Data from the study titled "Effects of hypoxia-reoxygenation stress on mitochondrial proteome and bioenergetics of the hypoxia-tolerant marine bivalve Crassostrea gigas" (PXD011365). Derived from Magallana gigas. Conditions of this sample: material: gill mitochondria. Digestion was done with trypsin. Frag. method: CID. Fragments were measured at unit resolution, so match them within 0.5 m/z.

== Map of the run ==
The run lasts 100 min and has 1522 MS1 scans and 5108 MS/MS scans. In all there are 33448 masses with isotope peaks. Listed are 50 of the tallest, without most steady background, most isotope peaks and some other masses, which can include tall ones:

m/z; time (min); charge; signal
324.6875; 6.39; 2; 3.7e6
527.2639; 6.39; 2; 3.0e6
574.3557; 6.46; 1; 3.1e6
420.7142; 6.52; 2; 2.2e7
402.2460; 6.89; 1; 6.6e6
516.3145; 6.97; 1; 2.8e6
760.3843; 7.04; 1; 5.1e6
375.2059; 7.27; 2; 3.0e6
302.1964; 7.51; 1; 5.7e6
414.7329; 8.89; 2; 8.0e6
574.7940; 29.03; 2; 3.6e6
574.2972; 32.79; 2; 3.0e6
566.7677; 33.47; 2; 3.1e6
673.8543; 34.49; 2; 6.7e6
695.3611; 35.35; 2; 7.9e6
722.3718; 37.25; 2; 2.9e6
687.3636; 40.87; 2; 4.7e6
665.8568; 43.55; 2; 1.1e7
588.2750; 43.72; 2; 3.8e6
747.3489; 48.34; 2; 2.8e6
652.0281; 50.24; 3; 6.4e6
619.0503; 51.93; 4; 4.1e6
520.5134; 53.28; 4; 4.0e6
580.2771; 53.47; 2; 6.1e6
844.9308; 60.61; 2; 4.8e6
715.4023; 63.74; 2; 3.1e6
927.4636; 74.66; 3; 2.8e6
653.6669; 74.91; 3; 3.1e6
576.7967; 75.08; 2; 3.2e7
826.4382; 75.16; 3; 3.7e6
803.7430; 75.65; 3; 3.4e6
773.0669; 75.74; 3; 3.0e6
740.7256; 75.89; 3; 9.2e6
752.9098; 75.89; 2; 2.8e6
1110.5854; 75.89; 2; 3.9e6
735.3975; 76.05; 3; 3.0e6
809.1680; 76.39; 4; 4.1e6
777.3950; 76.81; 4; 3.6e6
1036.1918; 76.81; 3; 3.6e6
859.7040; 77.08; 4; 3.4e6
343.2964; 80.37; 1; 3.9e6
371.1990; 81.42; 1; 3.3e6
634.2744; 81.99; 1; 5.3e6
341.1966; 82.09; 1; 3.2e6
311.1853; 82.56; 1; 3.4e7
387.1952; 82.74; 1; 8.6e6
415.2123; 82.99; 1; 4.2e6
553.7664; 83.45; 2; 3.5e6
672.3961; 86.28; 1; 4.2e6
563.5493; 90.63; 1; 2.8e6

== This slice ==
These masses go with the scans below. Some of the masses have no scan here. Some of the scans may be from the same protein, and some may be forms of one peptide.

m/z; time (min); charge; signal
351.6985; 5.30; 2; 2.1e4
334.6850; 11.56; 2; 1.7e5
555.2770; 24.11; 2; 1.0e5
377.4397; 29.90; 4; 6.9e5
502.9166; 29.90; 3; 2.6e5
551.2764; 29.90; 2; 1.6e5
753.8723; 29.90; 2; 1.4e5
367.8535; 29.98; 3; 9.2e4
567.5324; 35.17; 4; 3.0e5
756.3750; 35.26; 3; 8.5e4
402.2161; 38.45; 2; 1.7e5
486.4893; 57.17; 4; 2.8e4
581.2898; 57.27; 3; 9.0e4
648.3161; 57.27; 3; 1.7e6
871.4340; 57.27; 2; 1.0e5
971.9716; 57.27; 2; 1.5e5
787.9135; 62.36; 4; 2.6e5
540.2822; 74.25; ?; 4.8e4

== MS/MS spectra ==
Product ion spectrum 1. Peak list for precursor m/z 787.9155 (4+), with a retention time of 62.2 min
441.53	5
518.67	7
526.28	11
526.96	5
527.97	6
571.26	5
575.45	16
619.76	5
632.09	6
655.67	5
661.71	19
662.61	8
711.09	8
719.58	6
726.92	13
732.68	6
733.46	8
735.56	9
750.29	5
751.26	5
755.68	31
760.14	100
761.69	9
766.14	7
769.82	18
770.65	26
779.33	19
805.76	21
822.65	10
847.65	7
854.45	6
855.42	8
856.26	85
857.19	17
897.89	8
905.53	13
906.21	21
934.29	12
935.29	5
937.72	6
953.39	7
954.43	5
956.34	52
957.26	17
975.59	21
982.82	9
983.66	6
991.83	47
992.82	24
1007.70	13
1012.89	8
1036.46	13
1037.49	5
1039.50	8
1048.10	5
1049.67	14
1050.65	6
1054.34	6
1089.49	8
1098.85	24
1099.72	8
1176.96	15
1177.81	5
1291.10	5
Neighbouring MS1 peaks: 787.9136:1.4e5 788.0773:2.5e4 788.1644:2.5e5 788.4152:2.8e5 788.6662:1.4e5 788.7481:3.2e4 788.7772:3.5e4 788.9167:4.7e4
First choice: unidentified

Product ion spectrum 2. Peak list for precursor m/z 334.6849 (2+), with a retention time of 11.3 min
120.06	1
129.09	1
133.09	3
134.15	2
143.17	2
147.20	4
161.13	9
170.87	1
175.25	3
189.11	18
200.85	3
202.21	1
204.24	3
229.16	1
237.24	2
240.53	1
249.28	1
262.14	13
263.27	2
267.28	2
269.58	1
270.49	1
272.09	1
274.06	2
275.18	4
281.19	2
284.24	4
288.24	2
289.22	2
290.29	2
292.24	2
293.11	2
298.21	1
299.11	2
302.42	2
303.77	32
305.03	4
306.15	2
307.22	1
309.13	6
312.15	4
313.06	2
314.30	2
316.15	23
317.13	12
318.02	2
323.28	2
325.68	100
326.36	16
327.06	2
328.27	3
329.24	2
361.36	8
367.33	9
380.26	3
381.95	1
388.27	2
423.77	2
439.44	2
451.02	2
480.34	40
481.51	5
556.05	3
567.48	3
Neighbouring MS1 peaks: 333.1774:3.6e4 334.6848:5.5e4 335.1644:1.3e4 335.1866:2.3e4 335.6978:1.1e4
First choice: no reliable match

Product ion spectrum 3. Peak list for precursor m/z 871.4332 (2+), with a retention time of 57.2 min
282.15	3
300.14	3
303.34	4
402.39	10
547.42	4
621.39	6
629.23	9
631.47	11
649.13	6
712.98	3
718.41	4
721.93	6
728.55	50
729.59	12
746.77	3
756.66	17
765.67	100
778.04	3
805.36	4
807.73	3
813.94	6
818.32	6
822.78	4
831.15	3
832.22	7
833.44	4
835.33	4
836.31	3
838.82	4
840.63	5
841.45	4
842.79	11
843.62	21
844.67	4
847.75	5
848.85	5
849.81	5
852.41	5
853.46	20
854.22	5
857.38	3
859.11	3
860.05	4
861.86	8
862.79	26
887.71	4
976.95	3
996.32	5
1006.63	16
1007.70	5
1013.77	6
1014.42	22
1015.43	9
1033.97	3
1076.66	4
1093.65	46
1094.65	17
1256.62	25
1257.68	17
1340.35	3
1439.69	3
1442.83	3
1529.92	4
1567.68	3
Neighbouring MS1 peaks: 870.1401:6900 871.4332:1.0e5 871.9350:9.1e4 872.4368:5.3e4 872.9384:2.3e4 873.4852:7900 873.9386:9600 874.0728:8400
First choice: PDSWYSYDNLVVKR (99%)
Source protein: Uncharacterized protein (A0A8W8IAP3, Magallana gigas)
What each peak is:
282.15	3	b3-H2O
300.14	3	b3
303.34	4	y2
402.39	10	y3
547.42	4	y9^2+
621.39	6	a5
629.23	9	y10^2+
631.47	11	unassigned
649.13	6	unassigned
712.98	3	unassigned
718.41	4	b6-H2O
721.93	6	y11^2+
728.55	50	y6
729.59	12	y6 isotope
746.77	3	unassigned
756.66	17	y12-H2O^2+
765.67	100	y12^2+
778.04	3	unassigned
805.36	4	unassigned
807.73	3	unassigned
813.94	6	unassigned
818.32	6	unassigned
822.78	4	unassigned
831.15	3	unassigned
832.22	7	unassigned
833.44	4	unassigned
835.33	4	unassigned
836.31	3	unassigned
838.82	4	unassigned
840.63	5	unassigned
841.45	4	unassigned
842.79	11	unassigned
843.62	21	y7
844.67	4	y7 isotope
847.75	5	unassigned
848.85	5	unassigned
849.81	5	unassigned
852.41	5	unassigned
853.46	20	unassigned
854.22	5	unassigned
857.38	3	unassigned
859.11	3	unassigned
860.05	4	unassigned
861.86	8	unassigned
862.79	26	precursor-H2O^2+
887.71	4	unassigned
976.95	3	unassigned
996.32	5	unassigned
1006.63	16	y8
1007.70	5	y8 isotope
1013.77	6	unassigned
1014.42	22	b8
1015.43	9	b8 isotope
1033.97	3	unassigned
1076.66	4	y9-NH3
1093.65	46	y9
1094.65	17	y9 isotope
1256.62	25	y10
1257.68	17	y10 isotope
1340.35	3	unassigned
1439.69	3	b12
1442.83	3	y11
1529.92	4	y12
1567.68	3	b13

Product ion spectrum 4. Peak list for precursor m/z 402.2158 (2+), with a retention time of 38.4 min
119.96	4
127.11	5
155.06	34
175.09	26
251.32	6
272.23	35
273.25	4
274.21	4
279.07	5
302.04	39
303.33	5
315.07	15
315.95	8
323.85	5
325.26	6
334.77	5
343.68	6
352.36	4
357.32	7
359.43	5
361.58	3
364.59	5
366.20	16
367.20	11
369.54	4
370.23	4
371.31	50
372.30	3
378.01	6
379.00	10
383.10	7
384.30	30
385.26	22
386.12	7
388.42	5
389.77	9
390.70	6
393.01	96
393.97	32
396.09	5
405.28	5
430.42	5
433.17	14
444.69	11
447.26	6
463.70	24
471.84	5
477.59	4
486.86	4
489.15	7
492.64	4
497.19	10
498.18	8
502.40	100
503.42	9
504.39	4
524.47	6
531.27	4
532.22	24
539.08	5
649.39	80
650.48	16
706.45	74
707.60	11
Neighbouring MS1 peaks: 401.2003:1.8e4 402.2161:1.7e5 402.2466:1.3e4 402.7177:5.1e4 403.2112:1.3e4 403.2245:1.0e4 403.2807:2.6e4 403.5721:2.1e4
First choice: PGFMVPR (99%)
Source protein: Uncharacterized protein (A0A8W8IAP3, Magallana gigas)
What each peak is:
119.96	4	immonium F
127.11	5	a2
155.06	34	b2
175.09	26	y1
251.32	6	unassigned
272.23	35	y2
273.25	4	unassigned
274.21	4	unassigned
279.07	5	unassigned
302.04	39	b3
303.33	5	unassigned
315.07	15	unassigned
315.95	8	unassigned
323.85	5	unassigned
325.26	6	unassigned
334.77	5	unassigned
343.68	6	unassigned
352.36	4	unassigned
357.32	7	unassigned
359.43	5	unassigned
361.58	3	unassigned
364.59	5	unassigned
366.20	16	unassigned
367.20	11	unassigned
369.54	4	unassigned
370.23	4	unassigned
371.31	50	y3
372.30	3	y3 isotope
378.01	6	unassigned
379.00	10	unassigned
383.10	7	unassigned
384.30	30	unassigned
385.26	22	unassigned
386.12	7	unassigned
388.42	5	unassigned
389.77	9	unassigned
390.70	6	unassigned
393.01	96	precursor-H2O^2+
393.97	32	unassigned
396.09	5	unassigned
405.28	5	unassigned
430.42	5	unassigned
433.17	14	b4
444.69	11	unassigned
447.26	6	unassigned
463.70	24	unassigned
471.84	5	unassigned
477.59	4	unassigned
486.86	4	unassigned
489.15	7	unassigned
492.64	4	unassigned
497.19	10	unassigned
498.18	8	unassigned
502.40	100	y4
503.42	9	y4 isotope
504.39	4	unassigned
524.47	6	unassigned
531.27	4	unassigned
532.22	24	b5
539.08	5	unassigned
649.39	80	y5
650.48	16	y5 isotope
706.45	74	y6
707.60	11	y6 isotope

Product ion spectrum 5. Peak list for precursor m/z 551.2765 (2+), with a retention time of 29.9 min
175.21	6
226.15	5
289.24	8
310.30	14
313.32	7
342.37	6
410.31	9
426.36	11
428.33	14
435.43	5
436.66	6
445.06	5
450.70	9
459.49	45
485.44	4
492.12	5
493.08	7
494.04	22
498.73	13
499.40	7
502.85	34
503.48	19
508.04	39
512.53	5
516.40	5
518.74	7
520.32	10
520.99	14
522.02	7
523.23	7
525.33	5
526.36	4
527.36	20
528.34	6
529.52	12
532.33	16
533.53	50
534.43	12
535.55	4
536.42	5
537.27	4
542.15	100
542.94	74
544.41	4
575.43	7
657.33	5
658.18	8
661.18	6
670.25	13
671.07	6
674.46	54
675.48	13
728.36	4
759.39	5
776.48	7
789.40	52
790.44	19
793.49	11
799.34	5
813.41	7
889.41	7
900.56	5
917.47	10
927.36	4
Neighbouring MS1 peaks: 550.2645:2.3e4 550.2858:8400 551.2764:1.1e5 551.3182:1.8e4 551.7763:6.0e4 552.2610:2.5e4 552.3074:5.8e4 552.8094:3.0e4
First choice: PSKDFTHNR (99%)
Source protein: Uncharacterized protein (A0A8W8IAP3, Magallana gigas)
What each peak is:
175.21	6	y1
226.15	5	unassigned
289.24	8	y2
310.30	14	unassigned
313.32	7	b3
342.37	6	unassigned
410.31	9	b4-H2O
426.36	11	y3
428.33	14	b4
435.43	5	unassigned
436.66	6	unassigned
445.06	5	unassigned
450.70	9	unassigned
459.49	45	y7^2+
485.44	4	unassigned
492.12	5	unassigned
493.08	7	unassigned
494.04	22	y8-H2O^2+
498.73	13	unassigned
499.40	7	unassigned
502.85	34	y8^2+
503.48	19	unassigned
508.04	39	unassigned
512.53	5	unassigned
516.40	5	unassigned
518.74	7	unassigned
520.32	10	unassigned
520.99	14	unassigned
522.02	7	unassigned
523.23	7	unassigned
525.33	5	unassigned
526.36	4	unassigned
527.36	20	y4
528.34	6	y4 isotope
529.52	12	unassigned
532.33	16	unassigned
533.53	50	unassigned
534.43	12	unassigned
535.55	4	unassigned
536.42	5	unassigned
537.27	4	unassigned
542.15	100	precursor-H2O^2+
542.94	74	unassigned
544.41	4	unassigned
575.43	7	b5
657.33	5	y5-NH3
658.18	8	unassigned
661.18	6	unassigned
670.25	13	unassigned
671.07	6	unassigned
674.46	54	y5
675.48	13	y5 isotope
728.36	4	unassigned
759.39	5	unassigned
776.48	7	unassigned
789.40	52	y6
790.44	19	y6 isotope
793.49	11	unassigned
799.34	5	unassigned
813.41	7	b7
889.41	7	unassigned
900.56	5	y7-NH3
917.47	10	y7
927.36	4	unassigned

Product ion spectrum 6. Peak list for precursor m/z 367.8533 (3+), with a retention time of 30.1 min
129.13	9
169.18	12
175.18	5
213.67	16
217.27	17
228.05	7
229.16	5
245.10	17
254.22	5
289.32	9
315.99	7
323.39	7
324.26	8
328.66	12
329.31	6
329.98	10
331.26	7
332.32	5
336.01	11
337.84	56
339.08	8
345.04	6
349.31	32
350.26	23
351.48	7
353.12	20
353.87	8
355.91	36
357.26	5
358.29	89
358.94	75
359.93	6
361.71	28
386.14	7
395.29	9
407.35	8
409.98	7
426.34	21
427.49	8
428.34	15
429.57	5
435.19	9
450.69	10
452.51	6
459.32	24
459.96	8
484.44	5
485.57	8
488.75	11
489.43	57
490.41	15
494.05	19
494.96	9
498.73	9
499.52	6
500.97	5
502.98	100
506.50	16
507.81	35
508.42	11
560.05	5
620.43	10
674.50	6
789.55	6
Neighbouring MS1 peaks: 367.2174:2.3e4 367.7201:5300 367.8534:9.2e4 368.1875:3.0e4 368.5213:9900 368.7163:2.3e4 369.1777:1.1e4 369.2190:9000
Same neutral mass as scan 5, in a different charge state and at about the same time. The peaks in common include that scan's b4, y1, y2, y3, y5, y6, y7^2+ and y8^2+.
First choice: PSKDFTHNR (99%)
Source protein: Uncharacterized protein (A0A8W8IAP3, Magallana gigas)
What each peak is:
129.13	9	unassigned
169.18	12	unassigned
175.18	5	y1
213.67	16	y3^2+
217.27	17	unassigned
228.05	7	unassigned
229.16	5	unassigned
245.10	17	unassigned
254.22	5	unassigned
289.32	9	y2
315.99	7	unassigned
323.39	7	unassigned
324.26	8	unassigned
328.66	12	unassigned
329.31	6	unassigned
329.98	10	unassigned
331.26	7	unassigned
332.32	5	unassigned
336.01	11	unassigned
337.84	56	y5^2+
339.08	8	unassigned
345.04	6	unassigned
349.31	32	unassigned
350.26	23	unassigned
351.48	7	unassigned
353.12	20	unassigned
353.87	8	unassigned
355.91	36	unassigned
357.26	5	unassigned
358.29	89	unassigned
358.94	75	unassigned
359.93	6	unassigned
361.71	28	unassigned
386.14	7	unassigned
395.29	9	y6^2+
407.35	8	b7^2+
409.98	7	unassigned
426.34	21	y3
427.49	8	y3 isotope
428.34	15	b4
429.57	5	unassigned
435.19	9	unassigned
450.69	10	unassigned
452.51	6	unassigned
459.32	24	y7^2+
459.96	8	unassigned
484.44	5	unassigned
485.57	8	unassigned
488.75	11	unassigned
489.43	57	unassigned
490.41	15	unassigned
494.05	19	unassigned
494.96	9	unassigned
498.73	9	unassigned
499.52	6	unassigned
500.97	5	unassigned
502.98	100	y8^2+
506.50	16	unassigned
507.81	35	unassigned
508.42	11	unassigned
560.05	5	unassigned
620.43	10	unassigned
674.50	6	y5
789.55	6	y6

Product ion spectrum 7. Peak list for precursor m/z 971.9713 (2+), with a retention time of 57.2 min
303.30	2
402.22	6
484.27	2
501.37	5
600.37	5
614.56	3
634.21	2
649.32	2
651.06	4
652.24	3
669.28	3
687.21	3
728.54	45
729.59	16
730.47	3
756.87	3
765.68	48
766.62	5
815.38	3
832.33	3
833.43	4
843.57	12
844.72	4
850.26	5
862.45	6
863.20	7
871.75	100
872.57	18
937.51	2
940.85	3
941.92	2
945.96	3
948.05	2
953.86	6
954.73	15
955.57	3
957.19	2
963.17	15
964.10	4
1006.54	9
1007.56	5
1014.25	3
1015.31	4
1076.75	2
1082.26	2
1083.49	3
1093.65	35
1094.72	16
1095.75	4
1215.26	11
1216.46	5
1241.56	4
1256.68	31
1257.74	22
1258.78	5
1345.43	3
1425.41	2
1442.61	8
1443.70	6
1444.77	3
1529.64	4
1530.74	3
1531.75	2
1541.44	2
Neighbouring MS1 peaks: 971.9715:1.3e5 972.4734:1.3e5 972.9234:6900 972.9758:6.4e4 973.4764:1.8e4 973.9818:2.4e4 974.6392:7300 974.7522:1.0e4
Relative to scan 3, this peptide measures about 201.08 Da heavier. The two peak together, so the shorter may have broken off the longer in the ion source. Recurring here: scan 3's y3, y6, y7, y8, y9, y10, y12 and y12^2+. Moved by the same mass: scan 3's b8 to 1215.26 (b10 here).
First choice: SNPDSWYSYDNLVVKR (99%)
Source protein: Uncharacterized protein (A0A8W8IAP3, Magallana gigas)
What each peak is:
303.30	2	y2
402.22	6	y3
484.27	2	unassigned
501.37	5	unassigned
600.37	5	unassigned
614.56	3	y5
634.21	2	unassigned
649.32	2	unassigned
651.06	4	unassigned
652.24	3	unassigned
669.28	3	b6-H2O
687.21	3	b6
728.54	45	y6
729.59	16	y6 isotope
730.47	3	unassigned
756.87	3	unassigned
765.68	48	y12^2+
766.62	5	unassigned
815.38	3	unassigned
832.33	3	b7-H2O
833.43	4	b7-NH3
843.57	12	y7
844.72	4	y7 isotope
850.26	5	b7
862.45	6	unassigned
863.20	7	unassigned
871.75	100	y14^2+
872.57	18	unassigned
937.51	2	b8
940.85	3	unassigned
941.92	2	unassigned
945.96	3	unassigned
948.05	2	unassigned
953.86	6	unassigned
954.73	15	unassigned
955.57	3	unassigned
957.19	2	unassigned
963.17	15	precursor-H2O^2+
964.10	4	unassigned
1006.54	9	y8
1007.56	5	y8 isotope
1014.25	3	unassigned
1015.31	4	unassigned
1076.75	2	unassigned
1082.26	2	unassigned
1083.49	3	b9-NH3
1093.65	35	y9
1094.72	16	y9 isotope
1095.75	4	unassigned
1215.26	11	b10
1216.46	5	unassigned
1241.56	4	unassigned
1256.68	31	y10
1257.74	22	y10 isotope
1258.78	5	unassigned
1345.43	3	unassigned
1425.41	2	unassigned
1442.61	8	b12 or y11
1443.70	6	unassigned
1444.77	3	unassigned
1529.64	4	y12
1530.74	3	y12 isotope
1531.75	2	unassigned
1541.44	2	unassigned

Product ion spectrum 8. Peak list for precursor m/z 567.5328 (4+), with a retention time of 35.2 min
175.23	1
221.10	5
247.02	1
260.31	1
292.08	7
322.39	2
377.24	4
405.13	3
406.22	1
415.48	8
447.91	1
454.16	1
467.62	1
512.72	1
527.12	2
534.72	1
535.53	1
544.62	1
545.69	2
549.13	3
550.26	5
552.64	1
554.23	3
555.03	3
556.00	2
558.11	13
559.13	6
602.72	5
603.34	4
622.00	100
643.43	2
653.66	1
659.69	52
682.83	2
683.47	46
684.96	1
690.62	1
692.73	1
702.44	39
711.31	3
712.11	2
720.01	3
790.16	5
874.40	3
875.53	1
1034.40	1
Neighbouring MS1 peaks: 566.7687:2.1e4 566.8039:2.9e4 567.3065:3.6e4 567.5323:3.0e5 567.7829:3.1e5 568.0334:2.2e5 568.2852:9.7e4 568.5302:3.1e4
First choice: YGALGARPASTDYDVSPQKDR (99%)
Source protein: Enterin neuropeptide (CGI_10023096, K1R0I1, Magallana gigas)
What each peak is:
175.23	1	unassigned
221.10	5	b2
247.02	1	unassigned
260.31	1	unassigned
292.08	7	b3
322.39	2	y5^2+
377.24	4	a4
405.13	3	b4
406.22	1	unassigned
415.48	8	y7^2+
447.91	1	unassigned
454.16	1	unassigned
467.62	1	unassigned
512.72	1	unassigned
527.12	2	unassigned
534.72	1	unassigned
535.53	1	unassigned
544.62	1	unassigned
545.69	2	unassigned
549.13	3	unassigned
550.26	5	unassigned
552.64	1	unassigned
554.23	3	y9^2+
555.03	3	unassigned
556.00	2	unassigned
558.11	13	unassigned
559.13	6	unassigned
602.72	5	unassigned
603.34	4	unassigned
622.00	100	y17^3+
643.43	2	unassigned
653.66	1	unassigned
659.69	52	y18^3+
682.83	2	unassigned
683.47	46	y19^3+
684.96	1	unassigned
690.62	1	unassigned
692.73	1	unassigned
702.44	39	y20^3+
711.31	3	unassigned
712.11	2	unassigned
720.01	3	b14^2+
790.16	5	y14^2+
874.40	3	unassigned
875.53	1	unassigned
1034.40	1	unassigned

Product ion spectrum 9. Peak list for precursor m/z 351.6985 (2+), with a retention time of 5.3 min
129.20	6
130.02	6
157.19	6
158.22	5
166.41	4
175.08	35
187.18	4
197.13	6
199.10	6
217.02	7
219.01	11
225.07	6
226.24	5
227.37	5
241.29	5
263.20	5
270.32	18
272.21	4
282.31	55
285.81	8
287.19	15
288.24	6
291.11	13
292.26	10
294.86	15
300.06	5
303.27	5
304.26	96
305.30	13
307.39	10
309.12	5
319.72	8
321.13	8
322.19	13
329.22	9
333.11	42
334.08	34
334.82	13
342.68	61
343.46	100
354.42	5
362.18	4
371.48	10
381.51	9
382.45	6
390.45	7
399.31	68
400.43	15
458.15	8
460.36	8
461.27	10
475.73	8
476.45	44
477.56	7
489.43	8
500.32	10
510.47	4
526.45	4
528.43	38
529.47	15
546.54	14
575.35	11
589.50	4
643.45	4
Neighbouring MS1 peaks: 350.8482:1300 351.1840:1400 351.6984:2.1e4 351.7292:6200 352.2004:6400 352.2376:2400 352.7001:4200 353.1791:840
First choice: GVGKGER (35%)
Source protein: GTP-binding protein RAD (CGI_10017053, K1QR24, Magallana gigas), if the peptide is right
What each peak is:
129.20	6	a2
130.02	6	unassigned
157.19	6	unassigned
158.22	5	unassigned
166.41	4	unassigned
175.08	35	y1
187.18	4	unassigned
197.13	6	unassigned
199.10	6	unassigned
217.02	7	unassigned
219.01	11	unassigned
225.07	6	unassigned
226.24	5	unassigned
227.37	5	unassigned
241.29	5	unassigned
263.20	5	unassigned
270.32	18	unassigned
272.21	4	unassigned
282.31	55	unassigned
285.81	8	unassigned
287.19	15	y2-NH3
288.24	6	unassigned
291.11	13	unassigned
292.26	10	unassigned
294.86	15	unassigned
300.06	5	unassigned
303.27	5	unassigned
304.26	96	y2
305.30	13	unassigned
307.39	10	unassigned
309.12	5	unassigned
319.72	8	unassigned
321.13	8	unassigned
322.19	13	unassigned
329.22	9	unassigned
333.11	42	unassigned
334.08	34	unassigned
334.82	13	unassigned
342.68	61	precursor-H2O^2+
343.46	100	unassigned
354.42	5	unassigned
362.18	4	unassigned
371.48	10	unassigned
381.51	9	unassigned
382.45	6	unassigned
390.45	7	unassigned
399.31	68	b5
400.43	15	b5 isotope
458.15	8	unassigned
460.36	8	unassigned
461.27	10	unassigned
475.73	8	unassigned
476.45	44	unassigned
477.56	7	unassigned
489.43	8	y4
500.32	10	unassigned
510.47	4	b6-H2O
526.45	4	unassigned
528.43	38	b6
529.47	15	b6 isotope
546.54	14	y5
575.35	11	unassigned
589.50	4	unassigned
643.45	4	unassigned

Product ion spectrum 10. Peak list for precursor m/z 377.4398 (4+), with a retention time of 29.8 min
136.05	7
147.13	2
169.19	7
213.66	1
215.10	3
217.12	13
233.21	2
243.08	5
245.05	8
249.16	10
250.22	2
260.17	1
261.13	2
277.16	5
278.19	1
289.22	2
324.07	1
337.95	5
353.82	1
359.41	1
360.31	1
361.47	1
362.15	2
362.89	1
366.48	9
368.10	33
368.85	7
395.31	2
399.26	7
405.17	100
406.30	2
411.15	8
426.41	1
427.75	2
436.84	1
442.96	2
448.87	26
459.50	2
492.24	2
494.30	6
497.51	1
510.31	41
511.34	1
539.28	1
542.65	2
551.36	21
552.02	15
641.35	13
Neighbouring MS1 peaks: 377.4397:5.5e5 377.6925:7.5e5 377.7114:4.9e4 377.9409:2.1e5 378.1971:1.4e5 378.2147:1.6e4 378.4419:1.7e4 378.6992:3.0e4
First choice: YLEPSKDFTHNR (99%)
Source protein: Uncharacterized protein (A0A8W8IAP3, Magallana gigas)
What each peak is:
136.05	7	unassigned
147.13	2	unassigned
169.19	7	unassigned
213.66	1	unassigned
215.10	3	unassigned
217.12	13	unassigned
233.21	2	unassigned
243.08	5	unassigned
245.05	8	unassigned
249.16	10	a2
250.22	2	unassigned
260.17	1	unassigned
261.13	2	unassigned
277.16	5	b2
278.19	1	unassigned
289.22	2	unassigned
324.07	1	unassigned
337.95	5	y5^2+
353.82	1	unassigned
359.41	1	unassigned
360.31	1	unassigned
361.47	1	unassigned
362.15	2	unassigned
362.89	1	unassigned
366.48	9	unassigned
368.10	33	y9^3+
368.85	7	unassigned
395.31	2	unassigned
399.26	7	unassigned
405.17	100	unassigned
406.30	2	unassigned
411.15	8	y10^3+
426.41	1	unassigned
427.75	2	unassigned
436.84	1	unassigned
442.96	2	unassigned
448.87	26	y11^3+
459.50	2	unassigned
492.24	2	unassigned
494.30	6	unassigned
497.51	1	unassigned
510.31	41	y4-NH3
511.34	1	y4-NH3 isotope
539.28	1	unassigned
542.65	2	unassigned
551.36	21	y9^2+
552.02	15	unassigned
641.35	13	unassigned

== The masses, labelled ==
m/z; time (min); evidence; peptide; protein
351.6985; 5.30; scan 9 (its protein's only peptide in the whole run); GVGKGER (only a guess); GTP-binding protein RAD (K1QR24), if the peptide is right (rests on one peptide)
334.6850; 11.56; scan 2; not assigned; -
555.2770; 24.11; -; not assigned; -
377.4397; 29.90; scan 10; YLEPSKDFTHNR; Uncharacterized protein (A0A8W8IAP3)
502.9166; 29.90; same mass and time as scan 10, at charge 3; YLEPSKDFTHNR; Uncharacterized protein (A0A8W8IAP3)
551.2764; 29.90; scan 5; PSKDFTHNR; Uncharacterized protein (A0A8W8IAP3)
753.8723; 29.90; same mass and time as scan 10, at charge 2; YLEPSKDFTHNR; Uncharacterized protein (A0A8W8IAP3)
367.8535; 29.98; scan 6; PSKDFTHNR; Uncharacterized protein (A0A8W8IAP3)
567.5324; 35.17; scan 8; YGALGARPASTDYDVSPQKDR; Enterin neuropeptide (K1R0I1)
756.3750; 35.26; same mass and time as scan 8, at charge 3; YGALGARPASTDYDVSPQKDR; Enterin neuropeptide (K1R0I1)
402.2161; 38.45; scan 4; PGFMVPR; Uncharacterized protein (A0A8W8IAP3)
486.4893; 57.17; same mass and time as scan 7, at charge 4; SNPDSWYSYDNLVVKR; Uncharacterized protein (A0A8W8IAP3)
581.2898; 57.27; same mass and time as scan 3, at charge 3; PDSWYSYDNLVVKR; Uncharacterized protein (A0A8W8IAP3)
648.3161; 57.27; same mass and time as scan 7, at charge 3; SNPDSWYSYDNLVVKR; Uncharacterized protein (A0A8W8IAP3)
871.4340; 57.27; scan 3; PDSWYSYDNLVVKR; Uncharacterized protein (A0A8W8IAP3)
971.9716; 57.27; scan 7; SNPDSWYSYDNLVVKR; Uncharacterized protein (A0A8W8IAP3)
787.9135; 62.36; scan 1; not assigned; -
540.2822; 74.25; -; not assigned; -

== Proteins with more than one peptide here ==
- Scans 3, 4, 5, 6, 7 and 10: 5 peptides of Uncharacterized protein (A0A8W8IAP3, Magallana gigas). These scans cover residues 27-49 and 53-64 of its 100 residues.